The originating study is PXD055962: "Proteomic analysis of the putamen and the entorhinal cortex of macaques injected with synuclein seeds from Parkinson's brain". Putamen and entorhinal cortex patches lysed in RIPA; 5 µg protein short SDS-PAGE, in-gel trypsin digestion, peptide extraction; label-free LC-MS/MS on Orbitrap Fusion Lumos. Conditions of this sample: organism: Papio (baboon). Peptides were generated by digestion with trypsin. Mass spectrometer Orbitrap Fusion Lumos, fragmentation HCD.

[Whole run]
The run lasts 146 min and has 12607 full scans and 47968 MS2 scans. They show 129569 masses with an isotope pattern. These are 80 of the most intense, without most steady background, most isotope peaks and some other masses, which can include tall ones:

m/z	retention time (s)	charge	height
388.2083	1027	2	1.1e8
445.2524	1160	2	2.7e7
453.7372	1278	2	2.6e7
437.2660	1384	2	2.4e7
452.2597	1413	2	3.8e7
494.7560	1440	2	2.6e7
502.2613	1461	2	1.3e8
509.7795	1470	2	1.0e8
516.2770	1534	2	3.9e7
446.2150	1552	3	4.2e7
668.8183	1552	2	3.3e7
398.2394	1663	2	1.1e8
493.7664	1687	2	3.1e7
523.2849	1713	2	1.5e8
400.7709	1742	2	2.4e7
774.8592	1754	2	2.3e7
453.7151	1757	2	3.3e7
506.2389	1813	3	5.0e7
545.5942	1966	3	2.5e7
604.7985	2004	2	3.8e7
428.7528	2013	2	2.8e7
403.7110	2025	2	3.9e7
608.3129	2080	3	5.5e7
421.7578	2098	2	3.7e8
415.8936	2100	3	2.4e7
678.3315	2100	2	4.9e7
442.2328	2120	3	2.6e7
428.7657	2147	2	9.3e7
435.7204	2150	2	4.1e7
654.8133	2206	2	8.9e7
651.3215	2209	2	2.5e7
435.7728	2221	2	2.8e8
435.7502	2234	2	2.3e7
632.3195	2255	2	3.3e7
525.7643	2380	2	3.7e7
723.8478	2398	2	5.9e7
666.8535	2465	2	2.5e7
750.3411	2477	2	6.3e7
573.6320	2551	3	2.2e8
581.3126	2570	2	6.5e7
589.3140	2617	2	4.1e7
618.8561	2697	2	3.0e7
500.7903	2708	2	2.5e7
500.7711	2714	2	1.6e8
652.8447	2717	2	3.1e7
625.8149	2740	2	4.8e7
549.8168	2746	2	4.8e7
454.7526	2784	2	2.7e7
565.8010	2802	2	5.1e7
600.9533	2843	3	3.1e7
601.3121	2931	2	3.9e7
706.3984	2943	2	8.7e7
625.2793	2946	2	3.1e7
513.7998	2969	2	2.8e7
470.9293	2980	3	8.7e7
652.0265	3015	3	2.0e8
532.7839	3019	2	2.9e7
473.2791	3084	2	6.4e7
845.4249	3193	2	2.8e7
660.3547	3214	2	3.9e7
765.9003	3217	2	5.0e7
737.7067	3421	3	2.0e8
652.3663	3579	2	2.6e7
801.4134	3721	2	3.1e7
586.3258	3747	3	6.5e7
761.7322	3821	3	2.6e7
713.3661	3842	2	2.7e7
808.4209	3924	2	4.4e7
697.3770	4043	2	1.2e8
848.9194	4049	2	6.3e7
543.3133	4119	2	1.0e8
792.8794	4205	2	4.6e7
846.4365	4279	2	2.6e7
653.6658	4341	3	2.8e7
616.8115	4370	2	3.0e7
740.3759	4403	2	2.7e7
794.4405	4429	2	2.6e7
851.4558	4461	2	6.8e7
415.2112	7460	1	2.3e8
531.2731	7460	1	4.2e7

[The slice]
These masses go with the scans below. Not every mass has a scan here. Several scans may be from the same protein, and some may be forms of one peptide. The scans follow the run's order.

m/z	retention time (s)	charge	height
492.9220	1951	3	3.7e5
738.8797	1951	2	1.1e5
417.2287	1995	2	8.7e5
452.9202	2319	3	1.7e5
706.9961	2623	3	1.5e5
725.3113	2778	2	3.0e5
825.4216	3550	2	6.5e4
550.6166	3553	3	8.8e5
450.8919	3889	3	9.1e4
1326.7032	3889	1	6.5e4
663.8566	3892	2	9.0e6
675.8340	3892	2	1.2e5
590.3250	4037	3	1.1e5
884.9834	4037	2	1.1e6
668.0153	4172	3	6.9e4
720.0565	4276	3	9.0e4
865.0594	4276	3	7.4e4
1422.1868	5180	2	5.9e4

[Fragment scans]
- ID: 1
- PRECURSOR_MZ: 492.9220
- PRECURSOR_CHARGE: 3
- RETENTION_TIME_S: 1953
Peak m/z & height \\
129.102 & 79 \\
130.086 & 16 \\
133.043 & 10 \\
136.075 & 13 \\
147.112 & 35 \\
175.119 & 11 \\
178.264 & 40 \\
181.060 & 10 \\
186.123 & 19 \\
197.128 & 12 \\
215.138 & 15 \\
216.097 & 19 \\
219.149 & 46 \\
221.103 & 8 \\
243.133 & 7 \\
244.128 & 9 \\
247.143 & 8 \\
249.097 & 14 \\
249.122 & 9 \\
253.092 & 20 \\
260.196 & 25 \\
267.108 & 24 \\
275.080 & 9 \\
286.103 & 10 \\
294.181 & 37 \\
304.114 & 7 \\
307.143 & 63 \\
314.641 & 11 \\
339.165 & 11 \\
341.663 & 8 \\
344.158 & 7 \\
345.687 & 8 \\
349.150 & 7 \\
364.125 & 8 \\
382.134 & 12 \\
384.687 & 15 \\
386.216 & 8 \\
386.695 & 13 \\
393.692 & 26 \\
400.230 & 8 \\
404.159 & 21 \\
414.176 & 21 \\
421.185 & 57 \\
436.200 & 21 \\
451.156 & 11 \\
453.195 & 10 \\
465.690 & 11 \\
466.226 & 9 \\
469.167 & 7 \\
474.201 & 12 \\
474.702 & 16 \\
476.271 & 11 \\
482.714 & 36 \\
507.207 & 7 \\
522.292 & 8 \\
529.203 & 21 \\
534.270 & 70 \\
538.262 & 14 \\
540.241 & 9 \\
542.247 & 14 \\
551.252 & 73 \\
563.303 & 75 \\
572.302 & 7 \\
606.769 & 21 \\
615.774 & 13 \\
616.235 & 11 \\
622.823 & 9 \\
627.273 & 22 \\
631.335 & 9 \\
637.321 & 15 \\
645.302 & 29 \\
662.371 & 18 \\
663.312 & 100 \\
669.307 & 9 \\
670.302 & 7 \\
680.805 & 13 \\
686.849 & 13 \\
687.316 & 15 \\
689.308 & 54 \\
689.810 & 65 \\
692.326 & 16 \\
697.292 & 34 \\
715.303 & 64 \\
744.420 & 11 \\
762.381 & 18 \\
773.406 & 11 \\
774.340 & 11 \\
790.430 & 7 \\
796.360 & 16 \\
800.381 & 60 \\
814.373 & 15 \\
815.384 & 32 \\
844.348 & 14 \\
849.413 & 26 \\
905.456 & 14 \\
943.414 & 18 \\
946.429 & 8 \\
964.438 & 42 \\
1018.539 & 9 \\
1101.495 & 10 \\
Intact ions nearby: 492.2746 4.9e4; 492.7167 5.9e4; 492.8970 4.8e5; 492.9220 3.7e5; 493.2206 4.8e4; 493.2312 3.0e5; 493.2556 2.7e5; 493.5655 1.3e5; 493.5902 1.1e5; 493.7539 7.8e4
Labelled peaks: 147.112: y1 +K, 260.196: y2 +I, 476.271: y4 +SE, 563.303: y5 +S, 662.371: y6 +V, 790.430: y7 +Q, 905.456: y8 +D, 1018.539: y9 +L, 631.335: y11^2+ +DK, 216.097: b2 +SQ, 572.302: b5 +DKL, 815.384: b7 +DQ, 129.102: y1-H2O, 130.086: y1-NH3, 773.406: y7-NH3, 622.823: y11-NH3^2+, 686.849: y12-NH3^2+, 670.302: b6-NH3
Peptide: SQDKLDQVSSEIK
Probability: 99%
Apparently also in the isolation window: VFEHDSVELNC(cam)K [z=3] - 247.143: b2, 307.143: y2, 421.185: y3, 534.270: y4, 663.312: y5, 715.303: b6, 762.381: y6, 814.373: b7, 849.413: y7, 943.414: b8, 964.438: y8, 1101.495: y9

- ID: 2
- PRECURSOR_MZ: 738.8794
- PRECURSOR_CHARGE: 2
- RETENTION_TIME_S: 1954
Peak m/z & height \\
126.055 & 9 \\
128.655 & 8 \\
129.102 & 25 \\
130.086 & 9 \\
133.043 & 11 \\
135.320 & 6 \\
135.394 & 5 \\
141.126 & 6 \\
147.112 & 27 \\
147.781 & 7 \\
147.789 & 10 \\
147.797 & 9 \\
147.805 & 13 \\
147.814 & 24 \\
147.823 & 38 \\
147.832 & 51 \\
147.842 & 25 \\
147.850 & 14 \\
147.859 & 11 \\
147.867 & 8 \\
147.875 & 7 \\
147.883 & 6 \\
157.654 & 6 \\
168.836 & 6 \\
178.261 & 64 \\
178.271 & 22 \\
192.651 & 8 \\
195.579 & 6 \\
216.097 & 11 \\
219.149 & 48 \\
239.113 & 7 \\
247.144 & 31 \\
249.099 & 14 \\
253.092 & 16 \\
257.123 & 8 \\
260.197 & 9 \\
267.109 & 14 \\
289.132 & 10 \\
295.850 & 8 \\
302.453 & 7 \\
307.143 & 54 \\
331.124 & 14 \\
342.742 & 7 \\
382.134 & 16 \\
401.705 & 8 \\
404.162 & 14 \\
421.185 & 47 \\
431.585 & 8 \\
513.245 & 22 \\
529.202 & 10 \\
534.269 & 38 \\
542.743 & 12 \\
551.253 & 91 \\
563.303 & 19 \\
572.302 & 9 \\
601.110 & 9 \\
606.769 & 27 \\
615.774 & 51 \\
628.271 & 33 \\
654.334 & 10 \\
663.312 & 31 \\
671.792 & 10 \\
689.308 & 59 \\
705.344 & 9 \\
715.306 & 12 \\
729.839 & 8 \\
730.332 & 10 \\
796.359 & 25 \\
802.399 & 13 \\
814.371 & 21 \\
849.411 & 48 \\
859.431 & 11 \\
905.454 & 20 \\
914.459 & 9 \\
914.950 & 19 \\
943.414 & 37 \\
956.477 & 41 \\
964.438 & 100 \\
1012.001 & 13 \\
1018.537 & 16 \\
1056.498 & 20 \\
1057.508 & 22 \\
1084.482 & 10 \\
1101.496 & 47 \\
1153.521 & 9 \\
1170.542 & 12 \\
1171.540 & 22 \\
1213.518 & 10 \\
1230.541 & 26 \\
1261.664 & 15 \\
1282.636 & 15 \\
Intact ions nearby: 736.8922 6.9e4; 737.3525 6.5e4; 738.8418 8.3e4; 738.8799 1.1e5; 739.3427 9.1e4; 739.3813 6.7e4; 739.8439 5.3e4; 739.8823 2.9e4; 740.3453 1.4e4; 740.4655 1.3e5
Same neutral mass as scan 1, in a different charge state and at about the same time. The peaks in common include scan 1's b2, b5, y1, y2, y5, y8 and y9.
Labelled peaks: 147.112: y1 +K, 260.197: y2 +I, 563.303: y5 +SSE, 905.454: y8 +DQV, 1018.537: y9 +L, 1261.664: y11 +DK, 216.097: b2 +SQ, 331.124: b3 +D, 572.302: b5 +KL, 914.459: b8 +DQV, 129.102: y1-H2O, 130.086: y1-NH3
Peptide: SQDKLDQVSSEIK
Probability: 90%
Apparently also in the isolation window: VFEHDSVELNC(cam)K [z=2] - 247.144: b2, 307.143: y2, 421.185: y3, 513.245: b4, 534.269: y4, 628.271: b5, 663.312: y5, 715.306: b6, 814.371: b7, 849.411: y7, 943.414: b8, 964.438: y8, 1056.498: b9, 1101.496: y9, 1170.542: b10, 1230.541: y10

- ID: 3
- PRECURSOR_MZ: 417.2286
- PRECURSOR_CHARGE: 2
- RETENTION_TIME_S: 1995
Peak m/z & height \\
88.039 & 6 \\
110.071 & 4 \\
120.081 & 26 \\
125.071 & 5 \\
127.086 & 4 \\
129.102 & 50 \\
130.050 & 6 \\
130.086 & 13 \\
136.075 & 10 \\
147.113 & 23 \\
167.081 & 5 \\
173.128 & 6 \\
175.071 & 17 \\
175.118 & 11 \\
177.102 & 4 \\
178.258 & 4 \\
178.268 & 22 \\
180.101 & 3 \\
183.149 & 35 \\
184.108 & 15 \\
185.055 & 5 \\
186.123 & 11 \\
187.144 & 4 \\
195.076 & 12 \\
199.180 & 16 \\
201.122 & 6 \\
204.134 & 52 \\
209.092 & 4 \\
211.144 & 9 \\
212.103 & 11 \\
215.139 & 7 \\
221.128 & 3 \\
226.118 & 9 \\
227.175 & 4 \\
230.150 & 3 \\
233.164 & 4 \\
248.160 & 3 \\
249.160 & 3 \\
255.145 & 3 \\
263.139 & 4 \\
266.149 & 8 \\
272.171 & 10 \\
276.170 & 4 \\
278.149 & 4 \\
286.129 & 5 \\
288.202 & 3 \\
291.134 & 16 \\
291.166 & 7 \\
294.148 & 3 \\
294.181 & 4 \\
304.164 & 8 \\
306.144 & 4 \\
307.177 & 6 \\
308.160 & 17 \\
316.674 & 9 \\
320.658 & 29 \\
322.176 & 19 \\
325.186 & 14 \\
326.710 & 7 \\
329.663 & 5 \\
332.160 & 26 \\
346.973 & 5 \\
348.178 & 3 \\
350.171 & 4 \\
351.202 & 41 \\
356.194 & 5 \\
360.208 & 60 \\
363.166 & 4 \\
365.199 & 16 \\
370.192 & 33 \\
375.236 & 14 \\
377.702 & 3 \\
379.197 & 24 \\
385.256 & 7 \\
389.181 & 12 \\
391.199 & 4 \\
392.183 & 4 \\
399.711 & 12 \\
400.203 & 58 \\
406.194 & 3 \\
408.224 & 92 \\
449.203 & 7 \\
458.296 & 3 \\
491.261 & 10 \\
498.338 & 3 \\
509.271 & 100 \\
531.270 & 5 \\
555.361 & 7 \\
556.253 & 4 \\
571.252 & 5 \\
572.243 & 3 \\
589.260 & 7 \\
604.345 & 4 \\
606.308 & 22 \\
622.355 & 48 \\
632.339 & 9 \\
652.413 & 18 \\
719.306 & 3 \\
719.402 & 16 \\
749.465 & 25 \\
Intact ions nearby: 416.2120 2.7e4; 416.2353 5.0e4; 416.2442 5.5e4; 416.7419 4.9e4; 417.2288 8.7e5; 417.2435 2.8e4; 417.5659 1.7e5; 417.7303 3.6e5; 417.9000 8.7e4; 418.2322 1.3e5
Labelled peaks: 147.113: y1 +K, 204.134: y2 +G, 351.202: y3 +F, 408.224: y4 +G, 509.271: y5 +T, 622.355: y6 +I, 719.402: y7 +P, 360.208: y7^2+, 212.103: b2 +NP, 325.186: b3 +I, 129.102: y1-H2O, 130.086: y1-NH3, 186.123: y2-H2O, 391.199: y4-NH3, 491.261: y5-H2O, 604.345: y6-H2O, 195.076: b2-NH3, 307.177: b3-H2O, 308.160: b3-NH3, 184.108: a2, 183.149: int(PI-CO), 187.144: int(IT-CO), 211.144: int(PI), 215.139: int(IT), 306.144: int(TGF), 363.166: int(TGFG), 120.081: imm. F
Peptide: NPITGFGK
Probability: 99%

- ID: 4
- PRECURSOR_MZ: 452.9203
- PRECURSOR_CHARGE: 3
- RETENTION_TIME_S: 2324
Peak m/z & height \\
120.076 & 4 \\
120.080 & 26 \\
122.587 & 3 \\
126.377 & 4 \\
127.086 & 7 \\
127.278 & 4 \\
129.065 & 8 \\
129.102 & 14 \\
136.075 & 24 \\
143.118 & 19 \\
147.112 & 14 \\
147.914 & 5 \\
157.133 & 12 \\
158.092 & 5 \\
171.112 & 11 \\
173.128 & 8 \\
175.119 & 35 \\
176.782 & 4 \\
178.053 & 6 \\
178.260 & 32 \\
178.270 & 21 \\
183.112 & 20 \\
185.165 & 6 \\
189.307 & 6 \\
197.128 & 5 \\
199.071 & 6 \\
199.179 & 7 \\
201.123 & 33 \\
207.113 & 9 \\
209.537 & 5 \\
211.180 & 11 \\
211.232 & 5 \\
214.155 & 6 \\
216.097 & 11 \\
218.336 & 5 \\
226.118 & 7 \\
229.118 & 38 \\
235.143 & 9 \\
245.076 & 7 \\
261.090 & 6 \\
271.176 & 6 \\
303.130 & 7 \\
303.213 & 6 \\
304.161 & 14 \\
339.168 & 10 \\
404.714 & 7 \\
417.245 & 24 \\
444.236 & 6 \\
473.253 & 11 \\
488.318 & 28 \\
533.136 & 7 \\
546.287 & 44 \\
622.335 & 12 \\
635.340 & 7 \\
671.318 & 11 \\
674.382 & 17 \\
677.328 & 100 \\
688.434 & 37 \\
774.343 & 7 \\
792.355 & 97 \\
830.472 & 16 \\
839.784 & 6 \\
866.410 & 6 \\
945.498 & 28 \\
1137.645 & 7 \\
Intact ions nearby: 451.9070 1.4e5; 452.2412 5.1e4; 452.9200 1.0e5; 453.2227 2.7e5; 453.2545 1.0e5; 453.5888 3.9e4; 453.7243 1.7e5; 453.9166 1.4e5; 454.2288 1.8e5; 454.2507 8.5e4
Labelled peaks: 175.119: y1 +R, 303.213: y2 +K, 674.382: y5 +EEI, 830.472: y7 +GV, 945.498: y8 +D, 473.253: y8^2+, 622.335: y12^2+, 171.112: b2 +LG, 158.092: y1-NH3, 143.118: a2, 214.155: a3
Peptide: LGAGIDGVEEIKR
Probability: 99%
Apparently also in the isolation window: LDMEIER [z=2] - 229.118: b2, 304.161: y2, 417.245: y3, 546.287: y4, 677.328: y5, 792.355: y6

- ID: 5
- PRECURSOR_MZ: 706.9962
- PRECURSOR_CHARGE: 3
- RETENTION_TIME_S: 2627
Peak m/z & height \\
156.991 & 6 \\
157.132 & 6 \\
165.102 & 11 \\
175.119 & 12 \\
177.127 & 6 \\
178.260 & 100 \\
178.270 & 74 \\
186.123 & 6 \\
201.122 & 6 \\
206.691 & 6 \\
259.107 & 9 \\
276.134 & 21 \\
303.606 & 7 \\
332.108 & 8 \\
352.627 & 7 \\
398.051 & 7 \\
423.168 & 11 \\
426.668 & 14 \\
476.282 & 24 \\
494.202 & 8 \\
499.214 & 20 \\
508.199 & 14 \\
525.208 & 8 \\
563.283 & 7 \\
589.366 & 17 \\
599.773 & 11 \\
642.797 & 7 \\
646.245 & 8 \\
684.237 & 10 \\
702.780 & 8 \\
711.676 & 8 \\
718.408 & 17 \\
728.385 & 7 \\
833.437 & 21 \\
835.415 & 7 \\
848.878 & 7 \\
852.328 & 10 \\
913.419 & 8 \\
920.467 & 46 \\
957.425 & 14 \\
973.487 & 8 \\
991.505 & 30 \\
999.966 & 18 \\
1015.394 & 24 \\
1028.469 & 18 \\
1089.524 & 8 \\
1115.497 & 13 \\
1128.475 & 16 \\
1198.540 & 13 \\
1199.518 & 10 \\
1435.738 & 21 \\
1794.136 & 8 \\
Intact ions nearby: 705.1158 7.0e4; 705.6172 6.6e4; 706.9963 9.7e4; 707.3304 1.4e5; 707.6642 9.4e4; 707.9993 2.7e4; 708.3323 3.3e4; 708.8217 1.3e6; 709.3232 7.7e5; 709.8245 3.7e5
Labelled peaks: 175.119: y1 +R, 476.282: y4 +TTV, 589.366: y5 +I, 718.408: y6 +E, 833.437: y7 +D, 920.467: y8 +S, 991.505: y9 +A, 1435.738: y13, 684.237: b5, 852.328: b7 +PA, 426.668: b7^2+, 1015.394: b8 +Y, 508.199: b8^2+, 1128.475: b9 +L, 1199.518: b10 +A, 973.487: y9-H2O, 332.108: int(SDE)
Peptide: C(cam)NE(me)EHPAYLASDEITTVR
Probability: 45%
Competing matches: C(cam)NEE(me)HPAYLASDEITTVR [45%]

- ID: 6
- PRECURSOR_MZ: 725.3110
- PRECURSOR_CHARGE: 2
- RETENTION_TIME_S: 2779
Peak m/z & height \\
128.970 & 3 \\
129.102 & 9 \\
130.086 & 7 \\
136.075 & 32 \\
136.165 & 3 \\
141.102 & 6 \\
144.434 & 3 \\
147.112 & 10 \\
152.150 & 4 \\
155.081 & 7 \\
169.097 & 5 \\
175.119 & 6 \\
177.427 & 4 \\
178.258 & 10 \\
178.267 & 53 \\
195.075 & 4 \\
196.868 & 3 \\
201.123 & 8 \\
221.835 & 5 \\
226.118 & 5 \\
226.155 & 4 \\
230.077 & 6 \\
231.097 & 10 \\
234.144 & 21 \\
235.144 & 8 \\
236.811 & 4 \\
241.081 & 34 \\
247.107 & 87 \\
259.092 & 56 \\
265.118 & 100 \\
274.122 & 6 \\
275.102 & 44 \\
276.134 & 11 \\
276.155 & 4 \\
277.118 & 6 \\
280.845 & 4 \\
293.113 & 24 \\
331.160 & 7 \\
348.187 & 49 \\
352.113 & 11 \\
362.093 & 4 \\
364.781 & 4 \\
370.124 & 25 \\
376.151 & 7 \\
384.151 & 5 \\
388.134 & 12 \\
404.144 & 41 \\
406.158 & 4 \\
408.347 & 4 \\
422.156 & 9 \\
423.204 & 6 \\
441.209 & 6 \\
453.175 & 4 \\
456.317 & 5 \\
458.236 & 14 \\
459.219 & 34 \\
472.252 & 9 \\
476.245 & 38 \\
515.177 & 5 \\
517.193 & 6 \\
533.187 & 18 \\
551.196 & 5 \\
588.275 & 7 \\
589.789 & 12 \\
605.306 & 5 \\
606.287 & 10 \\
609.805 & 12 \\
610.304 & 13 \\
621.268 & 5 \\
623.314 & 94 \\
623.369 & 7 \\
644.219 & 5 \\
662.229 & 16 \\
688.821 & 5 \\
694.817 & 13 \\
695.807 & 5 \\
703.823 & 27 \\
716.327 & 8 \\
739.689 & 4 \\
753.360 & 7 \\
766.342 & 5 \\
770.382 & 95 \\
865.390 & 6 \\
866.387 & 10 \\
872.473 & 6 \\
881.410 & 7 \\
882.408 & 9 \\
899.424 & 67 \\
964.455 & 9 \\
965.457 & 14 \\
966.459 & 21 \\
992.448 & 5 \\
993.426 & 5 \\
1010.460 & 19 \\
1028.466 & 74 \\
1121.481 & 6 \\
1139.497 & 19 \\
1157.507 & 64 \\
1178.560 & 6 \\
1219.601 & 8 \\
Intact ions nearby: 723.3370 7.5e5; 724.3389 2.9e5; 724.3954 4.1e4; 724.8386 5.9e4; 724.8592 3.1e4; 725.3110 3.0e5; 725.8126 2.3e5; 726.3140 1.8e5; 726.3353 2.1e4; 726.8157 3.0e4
Labelled peaks: 147.112: y1 +K, 234.144: y2 +S, 348.187: y3 +N, 476.245: y4 +Q, 623.314: y5 +F, 770.382: y6 +F, 899.424: y7 +E, 1028.466: y8 +E, 1157.507: y9 +E, 293.113: b2 +EY, 422.156: b3 +E, 551.196: b4 +E, 129.102: y1-H2O, 130.086: y1-NH3, 331.160: y3-NH3, 458.236: y4-H2O, 459.219: y4-NH3, 605.306: y5-H2O, 606.287: y5-NH3, 753.360: y6-NH3, 881.410: y7-H2O, 441.209: y7-H2O^2+, 1010.460: y8-H2O, 1139.497: y9-H2O, 275.102: b2-H2O, 404.144: b3-H2O, 533.187: b4-H2O, 662.229: b5-H2O, 265.118: a2, 231.097: int(EE-CO), 241.081: int(EE-H2O), 259.092: int(EE), 276.134: int(FQ), 277.118: int(EF), 370.124: int(EEE-H2O), 388.134: int(EEE), 406.158: int(EEF), 423.204: int(FFQ), 136.075: imm. Y
Peptide: EYEEEFFQNSK
Probability: 99%

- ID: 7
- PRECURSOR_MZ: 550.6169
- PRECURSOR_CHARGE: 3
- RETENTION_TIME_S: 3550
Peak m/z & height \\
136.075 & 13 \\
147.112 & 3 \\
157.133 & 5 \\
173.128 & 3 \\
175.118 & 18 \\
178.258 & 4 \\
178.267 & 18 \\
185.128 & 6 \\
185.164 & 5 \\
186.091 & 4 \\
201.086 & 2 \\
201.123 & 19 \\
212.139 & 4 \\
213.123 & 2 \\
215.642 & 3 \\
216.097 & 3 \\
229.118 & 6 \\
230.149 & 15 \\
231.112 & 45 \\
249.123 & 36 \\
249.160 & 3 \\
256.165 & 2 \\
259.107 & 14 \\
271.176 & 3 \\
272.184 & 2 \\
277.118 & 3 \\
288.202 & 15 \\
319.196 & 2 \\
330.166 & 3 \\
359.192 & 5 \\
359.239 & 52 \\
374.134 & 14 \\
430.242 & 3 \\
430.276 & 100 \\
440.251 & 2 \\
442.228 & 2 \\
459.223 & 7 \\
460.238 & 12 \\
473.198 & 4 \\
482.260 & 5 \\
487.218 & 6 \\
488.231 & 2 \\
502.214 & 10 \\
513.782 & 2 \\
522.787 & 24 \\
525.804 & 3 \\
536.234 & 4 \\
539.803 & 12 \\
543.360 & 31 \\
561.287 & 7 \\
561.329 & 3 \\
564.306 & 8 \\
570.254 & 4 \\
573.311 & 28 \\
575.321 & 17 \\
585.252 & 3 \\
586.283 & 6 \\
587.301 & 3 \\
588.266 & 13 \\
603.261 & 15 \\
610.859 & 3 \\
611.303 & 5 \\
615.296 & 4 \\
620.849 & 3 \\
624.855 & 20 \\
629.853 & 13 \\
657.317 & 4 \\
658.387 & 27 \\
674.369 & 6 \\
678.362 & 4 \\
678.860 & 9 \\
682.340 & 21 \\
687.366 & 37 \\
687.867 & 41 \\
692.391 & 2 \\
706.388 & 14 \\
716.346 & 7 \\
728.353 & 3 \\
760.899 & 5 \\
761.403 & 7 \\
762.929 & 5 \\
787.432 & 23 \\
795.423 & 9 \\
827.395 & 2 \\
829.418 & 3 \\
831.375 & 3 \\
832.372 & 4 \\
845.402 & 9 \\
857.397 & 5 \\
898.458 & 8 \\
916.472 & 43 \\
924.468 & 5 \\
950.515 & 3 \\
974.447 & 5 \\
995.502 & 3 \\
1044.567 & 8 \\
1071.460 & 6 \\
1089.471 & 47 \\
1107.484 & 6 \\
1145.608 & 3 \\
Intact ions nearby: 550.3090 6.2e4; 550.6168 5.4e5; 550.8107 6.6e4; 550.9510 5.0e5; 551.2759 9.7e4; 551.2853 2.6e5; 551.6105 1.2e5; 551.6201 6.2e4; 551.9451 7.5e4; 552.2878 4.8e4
Labelled peaks: 175.118: y1 +R, 288.202: y2 +L, 359.239: y3 +A, 430.276: y4 +A, 215.642: y4^2+, 543.360: y5 +L, 272.184: y5^2+, 658.387: y6 +D, 787.432: y7 +E, 916.472: y8 +E, 1044.567: y9 +K, 522.787: y9^2+, 1145.608: y10 +T, 573.311: y10^2+, 629.853: y11^2+ +L, 687.366: y12^2+ +D, 760.899: y13^2+ +F, 277.118: b2 +EF, 1107.484: b9, 271.176: y2-NH3, 898.458: y8-H2O, 513.782: y9-H2O^2+, 564.306: y10-H2O^2+, 620.849: y11-H2O^2+, 678.362: y12-H2O^2+, 259.107: b2-H2O, 374.134: b3-H2O, 487.218: b4-H2O, 588.266: b5-H2O, 845.402: b7-H2O, 974.447: b8-H2O, 1089.471: b9-H2O, 249.123: a2, 157.133: int(LA-CO), 185.128: int(LA), 201.123: int(DL-CO), 212.139: int(TK-H2O), 229.118: int(DL), 230.149: int(TK), 256.165: int(LAA), 330.166: int(DLT), 359.192: int(TKE), 488.231: int(TKEE), 502.214: int(KEED), 687.867: y12^2+ M+1, 761.403: y13^2+ M+1
Peptide: EFDLTKEEDLAALR
Probability: 99%
Apparently also in the isolation window: RREPLPSLEAVYLITPSEK [z=4] - 147.112: y1, 460.238: y4, 561.287: y5, 674.369: y6, 950.515: y8

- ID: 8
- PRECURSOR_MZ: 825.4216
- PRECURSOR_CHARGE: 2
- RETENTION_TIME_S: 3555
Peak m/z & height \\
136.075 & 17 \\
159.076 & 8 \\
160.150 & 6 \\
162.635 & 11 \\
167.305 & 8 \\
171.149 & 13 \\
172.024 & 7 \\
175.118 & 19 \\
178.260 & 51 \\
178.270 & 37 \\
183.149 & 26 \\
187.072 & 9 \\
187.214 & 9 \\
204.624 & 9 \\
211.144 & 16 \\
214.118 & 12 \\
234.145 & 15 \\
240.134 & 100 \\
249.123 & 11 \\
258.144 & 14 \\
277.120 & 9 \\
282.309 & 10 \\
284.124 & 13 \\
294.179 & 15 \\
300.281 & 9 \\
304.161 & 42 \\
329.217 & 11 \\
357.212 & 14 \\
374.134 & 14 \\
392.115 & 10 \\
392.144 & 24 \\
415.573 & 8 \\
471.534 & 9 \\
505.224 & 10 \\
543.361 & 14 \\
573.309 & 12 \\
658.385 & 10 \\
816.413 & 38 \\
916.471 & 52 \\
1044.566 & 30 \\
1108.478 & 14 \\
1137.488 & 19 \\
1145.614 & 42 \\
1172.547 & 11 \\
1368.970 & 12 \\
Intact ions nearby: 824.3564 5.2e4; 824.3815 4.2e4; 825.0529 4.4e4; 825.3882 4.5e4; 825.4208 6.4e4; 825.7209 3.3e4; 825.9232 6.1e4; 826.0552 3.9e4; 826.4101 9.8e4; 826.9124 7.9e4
The same neutral mass as scan 7, in a different charge state and at about the same time. The peaks in common include scan 7's b2, y1, y5, y6, y8, y9, y10 and y10^2+.
Labelled peaks: 175.118: y1 +R, 543.361: y5, 658.385: y6 +D, 916.471: y8 +EE, 1044.566: y9 +K, 1145.614: y10 +T, 573.309: y10^2+, 277.120: b2 +EF, 392.144: b3 +D, 505.224: b4 +L, 374.134: b3-H2O, 249.123: a2, 816.413: p-H2O^2+
Peptide: EFDLTKEEDLAALR
Probability: 99%

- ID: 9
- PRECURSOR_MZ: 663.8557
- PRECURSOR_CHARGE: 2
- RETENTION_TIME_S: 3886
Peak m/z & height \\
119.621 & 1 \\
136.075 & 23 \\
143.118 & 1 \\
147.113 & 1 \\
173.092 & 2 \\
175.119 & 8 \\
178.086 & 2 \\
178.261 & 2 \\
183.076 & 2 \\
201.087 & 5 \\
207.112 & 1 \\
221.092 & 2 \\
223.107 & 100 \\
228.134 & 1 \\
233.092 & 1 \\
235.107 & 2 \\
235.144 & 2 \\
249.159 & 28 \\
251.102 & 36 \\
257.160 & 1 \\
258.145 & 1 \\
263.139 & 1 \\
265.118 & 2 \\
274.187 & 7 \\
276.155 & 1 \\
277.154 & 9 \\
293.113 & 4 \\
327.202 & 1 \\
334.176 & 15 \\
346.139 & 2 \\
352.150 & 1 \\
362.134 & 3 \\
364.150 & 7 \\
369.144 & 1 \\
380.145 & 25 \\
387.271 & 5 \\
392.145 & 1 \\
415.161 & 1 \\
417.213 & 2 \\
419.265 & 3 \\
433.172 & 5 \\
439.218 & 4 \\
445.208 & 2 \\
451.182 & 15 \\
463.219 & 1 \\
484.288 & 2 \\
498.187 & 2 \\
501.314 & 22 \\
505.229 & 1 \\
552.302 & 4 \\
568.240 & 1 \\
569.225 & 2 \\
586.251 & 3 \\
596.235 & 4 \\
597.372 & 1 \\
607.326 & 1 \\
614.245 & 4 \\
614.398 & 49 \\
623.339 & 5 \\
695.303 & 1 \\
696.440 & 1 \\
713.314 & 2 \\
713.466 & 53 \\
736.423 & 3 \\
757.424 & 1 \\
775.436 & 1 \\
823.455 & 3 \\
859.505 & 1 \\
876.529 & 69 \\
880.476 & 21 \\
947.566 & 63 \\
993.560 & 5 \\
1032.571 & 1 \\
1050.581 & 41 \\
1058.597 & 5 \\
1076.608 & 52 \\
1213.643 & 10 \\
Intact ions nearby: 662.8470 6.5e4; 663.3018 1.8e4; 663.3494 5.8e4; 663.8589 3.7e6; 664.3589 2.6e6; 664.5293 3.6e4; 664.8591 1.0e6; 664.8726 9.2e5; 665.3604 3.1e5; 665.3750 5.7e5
Labelled peaks: 175.119: y1 +R, 274.187: y2 +V, 387.271: y3 +I, 501.314: y4 +N, 614.398: y5 +L, 713.466: y6 +V, 876.529: y7 +Y, 947.566: y8 +A, 1076.608: y9 +E, 251.102: b2 +SY, 380.145: b3 +E, 451.182: b4 +A, 614.245: b5 +Y, 713.314: b6 +V, 257.160: y2-NH3, 484.288: y4-NH3, 597.372: y5-NH3, 696.440: y6-NH3, 859.505: y7-NH3, 1058.597: y9-H2O, 233.092: b2-H2O, 362.134: b3-H2O, 433.172: b4-H2O, 596.235: b5-H2O, 695.303: b6-H2O, 223.107: a2, 352.150: a3, 586.251: a5, 173.092: int(EA-CO), 183.076: int(EA-H2O), 201.087: int(EA), 207.112: int(AY-CO), 228.134: int(LN), 235.107: int(AY), 235.144: int(YV-CO), 263.139: int(YV), 265.118: int(YE-CO), 293.113: int(YE), 327.202: int(VLN), 334.176: int(AYV), 346.139: int(YEA-H2O), 364.150: int(YEA), 463.219: int(EAYV), 136.075: imm. Y
Peptide: SYEAYVLNIVR
Probability: 99%

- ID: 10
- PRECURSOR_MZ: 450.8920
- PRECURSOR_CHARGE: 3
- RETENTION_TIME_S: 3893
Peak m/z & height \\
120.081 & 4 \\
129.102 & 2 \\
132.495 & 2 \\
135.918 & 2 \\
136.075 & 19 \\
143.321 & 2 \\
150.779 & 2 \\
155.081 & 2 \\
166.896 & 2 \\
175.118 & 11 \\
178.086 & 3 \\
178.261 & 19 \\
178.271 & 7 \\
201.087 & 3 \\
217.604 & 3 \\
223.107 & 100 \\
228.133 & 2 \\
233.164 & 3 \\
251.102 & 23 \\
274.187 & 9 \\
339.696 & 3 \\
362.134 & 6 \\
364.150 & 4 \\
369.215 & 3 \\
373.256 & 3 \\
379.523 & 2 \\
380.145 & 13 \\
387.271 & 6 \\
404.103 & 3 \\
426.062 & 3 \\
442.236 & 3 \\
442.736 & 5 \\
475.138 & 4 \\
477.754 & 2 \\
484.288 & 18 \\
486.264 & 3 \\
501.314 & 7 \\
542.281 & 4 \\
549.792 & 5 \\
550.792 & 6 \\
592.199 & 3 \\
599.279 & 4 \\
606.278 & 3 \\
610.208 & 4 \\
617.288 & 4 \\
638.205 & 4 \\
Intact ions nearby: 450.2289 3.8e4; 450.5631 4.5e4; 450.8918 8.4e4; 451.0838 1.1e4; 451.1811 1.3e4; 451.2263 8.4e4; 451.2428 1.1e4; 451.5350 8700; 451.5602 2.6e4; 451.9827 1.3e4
Against scan 9, the neutral mass is about 23.96 Da heavier. Recurring here: scan 9's b2, y1, y2, y3 and y4. Shifted by that mass: scan 9's b3 to 404.103, b4 to 475.138, b5 to 638.205.
Labelled peaks: 175.118: y1 +R, 274.187: y2 +V, 387.271: y3 +I, 501.314: y4 +N, 550.792: y9^2+, 251.102: b2 +SY, 404.103: b3 +E(al), 475.138: b4 +A, 638.205: b5 +Y, 484.288: y4-NH3, 542.281: y9-NH3^2+, 223.107: a2, 610.208: a5, 228.133: int(LN), 136.075: imm. Y
Peptide: SYEAYVLNIVR and an aluminium ion in place of three protons (+23.958 Da), position not fixed by the fragments
Probability: 90%

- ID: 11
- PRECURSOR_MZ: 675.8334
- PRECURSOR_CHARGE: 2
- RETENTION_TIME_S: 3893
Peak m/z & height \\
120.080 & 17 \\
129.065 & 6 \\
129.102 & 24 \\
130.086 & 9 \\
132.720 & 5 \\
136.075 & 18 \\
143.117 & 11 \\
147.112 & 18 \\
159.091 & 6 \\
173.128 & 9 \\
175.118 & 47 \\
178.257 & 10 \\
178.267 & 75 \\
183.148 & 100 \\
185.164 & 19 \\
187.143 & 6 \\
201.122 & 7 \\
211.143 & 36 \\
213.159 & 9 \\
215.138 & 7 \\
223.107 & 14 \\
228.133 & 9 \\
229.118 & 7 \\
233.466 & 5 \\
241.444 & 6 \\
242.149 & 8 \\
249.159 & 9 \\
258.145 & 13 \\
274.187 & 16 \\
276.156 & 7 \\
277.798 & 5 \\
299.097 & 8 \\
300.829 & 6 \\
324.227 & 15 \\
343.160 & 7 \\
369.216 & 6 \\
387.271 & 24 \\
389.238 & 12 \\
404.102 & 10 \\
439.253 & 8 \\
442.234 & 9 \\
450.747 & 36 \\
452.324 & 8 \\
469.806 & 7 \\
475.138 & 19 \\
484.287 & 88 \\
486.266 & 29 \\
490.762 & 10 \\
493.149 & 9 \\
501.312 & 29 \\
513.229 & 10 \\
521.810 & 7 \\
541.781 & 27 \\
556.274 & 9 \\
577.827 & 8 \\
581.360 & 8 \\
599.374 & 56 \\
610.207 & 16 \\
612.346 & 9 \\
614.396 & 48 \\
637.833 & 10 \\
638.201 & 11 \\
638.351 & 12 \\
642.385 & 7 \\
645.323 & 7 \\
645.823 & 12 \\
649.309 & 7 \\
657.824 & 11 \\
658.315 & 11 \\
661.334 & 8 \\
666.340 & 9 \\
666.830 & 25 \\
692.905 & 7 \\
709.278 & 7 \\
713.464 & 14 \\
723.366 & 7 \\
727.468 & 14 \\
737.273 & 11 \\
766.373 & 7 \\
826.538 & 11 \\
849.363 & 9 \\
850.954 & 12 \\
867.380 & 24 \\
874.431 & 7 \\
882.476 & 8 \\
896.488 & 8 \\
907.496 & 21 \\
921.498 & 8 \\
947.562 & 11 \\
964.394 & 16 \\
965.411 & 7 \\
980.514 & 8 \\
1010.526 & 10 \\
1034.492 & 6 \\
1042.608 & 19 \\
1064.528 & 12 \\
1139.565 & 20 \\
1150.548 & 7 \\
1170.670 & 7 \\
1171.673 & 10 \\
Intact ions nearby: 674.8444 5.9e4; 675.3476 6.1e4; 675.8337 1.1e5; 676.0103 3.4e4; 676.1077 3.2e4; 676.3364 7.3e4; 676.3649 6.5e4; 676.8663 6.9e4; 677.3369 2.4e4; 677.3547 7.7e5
The same neutral mass as scan 10, at another charge and at about the same time. The peaks in common include that scan's b3, b4, b5, y1, y2, y3 and y4.
Labelled peaks: 175.118: y1 +R, 274.187: y2 +V, 387.271: y3 +I, 501.312: y4 +N, 614.396: y5 +L, 713.464: y6 +V, 947.562: y8 +AY, 404.102: b3 +SYE(al), 475.138: b4 +A, 638.201: b5 +Y, 737.273: b6 +V, 964.394: b8 +LN, 484.287: y4-NH3, 541.781: y9-H2O^2+, 223.107: a2, 610.207: a5, 709.278: a6, 666.830: p-H2O^2+, 136.075: imm. Y
Peptide: SYEAYVLNIVR with an aluminium ion in place of three protons (+23.958 Da) (unlocalised)
Probability: 90%

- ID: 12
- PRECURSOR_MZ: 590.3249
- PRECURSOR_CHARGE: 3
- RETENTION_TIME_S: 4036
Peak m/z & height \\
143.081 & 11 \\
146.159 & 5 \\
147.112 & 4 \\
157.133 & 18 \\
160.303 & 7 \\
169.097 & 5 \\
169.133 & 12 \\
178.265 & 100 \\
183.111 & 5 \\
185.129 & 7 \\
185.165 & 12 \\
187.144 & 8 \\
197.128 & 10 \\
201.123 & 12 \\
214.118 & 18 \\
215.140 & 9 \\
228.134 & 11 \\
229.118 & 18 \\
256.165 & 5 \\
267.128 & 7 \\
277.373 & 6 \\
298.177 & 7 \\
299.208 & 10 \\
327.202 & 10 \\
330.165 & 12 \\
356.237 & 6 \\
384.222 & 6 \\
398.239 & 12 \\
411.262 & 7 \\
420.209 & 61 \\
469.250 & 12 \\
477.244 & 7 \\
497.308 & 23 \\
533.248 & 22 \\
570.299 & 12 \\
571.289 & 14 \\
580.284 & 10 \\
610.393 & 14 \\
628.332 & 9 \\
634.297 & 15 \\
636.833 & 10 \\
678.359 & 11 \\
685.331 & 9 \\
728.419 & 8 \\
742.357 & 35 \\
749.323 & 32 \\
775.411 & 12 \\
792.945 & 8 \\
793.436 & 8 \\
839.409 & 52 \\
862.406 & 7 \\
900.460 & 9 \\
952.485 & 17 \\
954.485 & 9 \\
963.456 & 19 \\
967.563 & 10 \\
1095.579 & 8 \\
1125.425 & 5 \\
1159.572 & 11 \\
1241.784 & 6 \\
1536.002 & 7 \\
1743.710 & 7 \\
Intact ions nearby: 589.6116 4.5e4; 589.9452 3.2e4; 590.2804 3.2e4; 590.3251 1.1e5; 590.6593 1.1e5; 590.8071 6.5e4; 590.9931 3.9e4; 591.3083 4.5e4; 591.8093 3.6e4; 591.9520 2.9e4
Labelled peaks: 533.248: y4, 267.128: y4^2+, 634.297: y5 +T, 749.323: y6 +D, 862.406: y7 +L, 963.456: y8 +T, 1159.572: y10 +PV, 636.833: y11^2+ +L, 143.081: b2 +AA, 214.118: b3 +A, 327.202: b4 +I, 398.239: b5 +A, 497.308: b6 +V, 610.393: b7 +L, 469.250: y4-CH4SO, 570.299: y5-CH4SO, 1095.579: y10-CH4SO, 571.289: y10-H2O^2+, 299.208: a4, 256.165: int(AAI), 298.177: int(PVT), 330.165: int(TLD), 411.262: int(LPVT)
Peptide: AAAIAVLPVTLDTPM(ox)NR
Probability: 99%

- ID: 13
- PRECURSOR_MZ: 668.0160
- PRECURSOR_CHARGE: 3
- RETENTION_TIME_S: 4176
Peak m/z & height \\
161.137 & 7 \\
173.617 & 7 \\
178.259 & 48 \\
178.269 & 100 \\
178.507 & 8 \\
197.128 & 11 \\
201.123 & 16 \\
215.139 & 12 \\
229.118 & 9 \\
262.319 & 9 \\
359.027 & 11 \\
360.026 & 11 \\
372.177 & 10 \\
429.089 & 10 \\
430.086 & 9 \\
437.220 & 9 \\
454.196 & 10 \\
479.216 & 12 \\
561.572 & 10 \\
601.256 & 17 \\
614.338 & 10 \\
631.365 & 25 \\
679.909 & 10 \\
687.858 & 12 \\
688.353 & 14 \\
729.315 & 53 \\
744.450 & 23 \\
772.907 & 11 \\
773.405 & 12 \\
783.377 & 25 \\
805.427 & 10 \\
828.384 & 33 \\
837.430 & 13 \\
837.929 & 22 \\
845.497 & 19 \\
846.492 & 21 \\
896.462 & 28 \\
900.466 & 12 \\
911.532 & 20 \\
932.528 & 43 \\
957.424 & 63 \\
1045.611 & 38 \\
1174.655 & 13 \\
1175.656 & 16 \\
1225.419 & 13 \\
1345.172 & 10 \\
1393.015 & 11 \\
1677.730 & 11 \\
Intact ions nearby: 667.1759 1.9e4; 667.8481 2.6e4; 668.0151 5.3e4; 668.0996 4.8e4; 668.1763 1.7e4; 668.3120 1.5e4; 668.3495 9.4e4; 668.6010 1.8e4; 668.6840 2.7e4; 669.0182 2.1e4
Labelled peaks: 631.365: y5, 744.450: y6 +I, 845.497: y7 +T, 932.528: y8 +S, 1045.611: y9 +L, 1174.655: y10 +E, 601.256: b5, 729.315: b6 +Q, 828.384: b7 +V, 957.424: b8 +E, 479.216: b8^2+, 614.338: y5-NH3, 372.177: int(IEE), 1175.656: y10 M+1
Peptide: ERGEEQVELSTIEELIK
Probability: 99%

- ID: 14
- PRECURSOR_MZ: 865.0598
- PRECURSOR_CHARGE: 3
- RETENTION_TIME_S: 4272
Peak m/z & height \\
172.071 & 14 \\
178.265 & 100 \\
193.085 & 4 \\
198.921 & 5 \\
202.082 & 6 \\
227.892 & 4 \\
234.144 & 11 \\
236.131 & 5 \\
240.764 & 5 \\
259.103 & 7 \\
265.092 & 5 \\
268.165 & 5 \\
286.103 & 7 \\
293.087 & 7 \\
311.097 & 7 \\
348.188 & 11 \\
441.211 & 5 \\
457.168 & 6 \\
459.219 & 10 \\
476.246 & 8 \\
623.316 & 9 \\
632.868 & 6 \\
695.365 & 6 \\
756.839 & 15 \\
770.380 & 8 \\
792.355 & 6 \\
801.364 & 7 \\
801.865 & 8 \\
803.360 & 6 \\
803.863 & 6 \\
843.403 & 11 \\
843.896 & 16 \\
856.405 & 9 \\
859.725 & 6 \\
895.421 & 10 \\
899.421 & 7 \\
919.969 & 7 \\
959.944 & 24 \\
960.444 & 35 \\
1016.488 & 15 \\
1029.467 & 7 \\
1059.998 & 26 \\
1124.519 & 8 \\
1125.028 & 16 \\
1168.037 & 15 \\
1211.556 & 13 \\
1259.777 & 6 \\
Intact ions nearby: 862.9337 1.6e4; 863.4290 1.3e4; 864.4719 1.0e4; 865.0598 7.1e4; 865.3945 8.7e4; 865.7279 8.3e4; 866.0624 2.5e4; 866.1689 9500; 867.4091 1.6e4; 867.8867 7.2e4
Compared with scan 6, the neutral mass is about 1143.55 Da heavier. Shared peaks include that scan's y2, y3, y4, y5, y6 and y7.
Labelled peaks: 234.144: y2 +SK, 348.188: y3 +N, 476.246: y4 +Q, 623.316: y5 +F, 770.380: y6 +F, 899.421: y7 +E, 803.360: y12^2+, 895.421: y14^2+ +AI, 959.944: y15^2+ +E, 1016.488: y16^2+ +I, 1059.998: y17^2+ +S, 1124.519: y18^2+ +E, 1168.037: y19^2+ +S, 1211.556: y20^2+ +S, 172.071: b2 +GN, 259.103: b3 +S, 459.219: y4-NH3, 441.211: y7-H2O^2+, 457.168: b5-H2O, 803.863: y12^2+ M+1, 960.444: y15^2+ M+1, 1125.028: y18^2+ M+1
Peptide: GNSSESIEAIREYEEEFFQNSK
Probability: 99%

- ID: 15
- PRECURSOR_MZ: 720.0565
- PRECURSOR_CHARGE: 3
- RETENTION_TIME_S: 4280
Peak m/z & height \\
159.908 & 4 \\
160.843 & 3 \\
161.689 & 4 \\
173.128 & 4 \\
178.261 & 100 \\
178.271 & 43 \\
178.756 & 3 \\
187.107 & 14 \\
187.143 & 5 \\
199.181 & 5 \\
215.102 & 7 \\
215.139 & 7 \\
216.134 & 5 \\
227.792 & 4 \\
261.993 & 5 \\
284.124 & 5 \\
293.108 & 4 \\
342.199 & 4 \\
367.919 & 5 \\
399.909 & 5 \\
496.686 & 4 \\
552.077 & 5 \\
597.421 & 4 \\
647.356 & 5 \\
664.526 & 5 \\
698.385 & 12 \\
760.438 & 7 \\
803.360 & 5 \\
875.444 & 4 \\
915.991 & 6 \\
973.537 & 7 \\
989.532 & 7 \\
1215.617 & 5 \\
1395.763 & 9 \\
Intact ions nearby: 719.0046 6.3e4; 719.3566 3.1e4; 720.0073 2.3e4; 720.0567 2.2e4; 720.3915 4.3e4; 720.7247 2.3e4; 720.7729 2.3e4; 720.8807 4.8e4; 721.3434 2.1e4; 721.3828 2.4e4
Labelled peaks: 647.356: y5, 760.438: y6 +L, 1395.763: y12, 698.385: y12^2+, 915.991: y16^2+, 215.102: b2 +DV, 187.107: a2
Peptide: DVLGYSKPPEALQLMQQLK
Probability: 90%

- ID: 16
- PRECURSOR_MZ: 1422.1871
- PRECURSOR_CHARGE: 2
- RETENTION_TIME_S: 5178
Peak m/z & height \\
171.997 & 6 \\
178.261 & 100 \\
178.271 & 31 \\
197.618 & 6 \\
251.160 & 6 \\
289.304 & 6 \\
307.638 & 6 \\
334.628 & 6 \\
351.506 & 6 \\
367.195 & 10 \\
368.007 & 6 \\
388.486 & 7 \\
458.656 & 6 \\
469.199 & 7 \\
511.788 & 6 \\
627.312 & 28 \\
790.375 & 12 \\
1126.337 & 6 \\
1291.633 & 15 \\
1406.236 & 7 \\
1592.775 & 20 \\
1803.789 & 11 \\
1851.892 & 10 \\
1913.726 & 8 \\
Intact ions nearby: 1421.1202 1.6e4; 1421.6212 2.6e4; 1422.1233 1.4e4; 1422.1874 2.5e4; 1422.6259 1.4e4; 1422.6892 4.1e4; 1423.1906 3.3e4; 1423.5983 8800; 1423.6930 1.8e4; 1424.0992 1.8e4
Labelled peaks: 367.195: y3 +YGK, 627.312: y5 +PY, 790.375: y6 +Y, 1291.633: y10, 1592.775: y13 +PGF
Peptide: IGNVEYFGLGNSPGFPLQYYPYYGK
Probability: 60%
Competing matches: none of these [40%]

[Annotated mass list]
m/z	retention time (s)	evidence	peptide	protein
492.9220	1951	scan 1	SQDKLDQVSSEIK	HSD17B12
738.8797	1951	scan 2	SQDKLDQVSSEIK	HSD17B12
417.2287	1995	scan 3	NPITGFGK	Four and a half LIM domains protein 1 (A0A2I3NDJ3)
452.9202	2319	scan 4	LGAGIDGVEEIKR	RPS6KA2
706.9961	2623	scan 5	C(cam)NE(me)EHPAYLASDEITTVR (site uncertain)	OPA1
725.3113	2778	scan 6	EYEEEFFQNSK	OPA1
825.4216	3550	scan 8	EFDLTKEEDLAALR	OPA1
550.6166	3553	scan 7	EFDLTKEEDLAALR	OPA1
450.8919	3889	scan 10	SYEAYVLNIVR + an aluminium ion in place of three protons (+23.958 Da) (site open)	ATP1B1
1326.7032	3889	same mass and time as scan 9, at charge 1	SYEAYVLNIVR	ATP1B1
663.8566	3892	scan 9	SYEAYVLNIVR	ATP1B1
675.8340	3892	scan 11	SYEAYVLNIVR + an aluminium ion in place of three protons (+23.958 Da) (site open)	ATP1B1
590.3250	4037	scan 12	AAAIAVLPVTLDTPM(ox)NR	QDPR
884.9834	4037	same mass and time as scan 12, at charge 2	AAAIAVLPVTLDTPM(ox)NR	QDPR
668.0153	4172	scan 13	ERGEEQVELSTIEELIK	C2CD2L
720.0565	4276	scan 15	DVLGYSKPPEALQLMQQLK	D2HGDH
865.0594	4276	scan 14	GNSSESIEAIREYEEEFFQNSK	OPA1
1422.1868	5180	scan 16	IGNVEYFGLGNSPGFPLQYYPYYGK (uncertain)	ATP1B1, if the peptide is right

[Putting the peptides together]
- Scans 5, 6, 7, 8 and 14: 4 peptides of Dynamin-like GTPase OPA1, mitochondrial (OPA1, A0A096N7T0, Papio anubis). These scans cover residues 384-397, 543-564 and 838-855 of its 997 residues.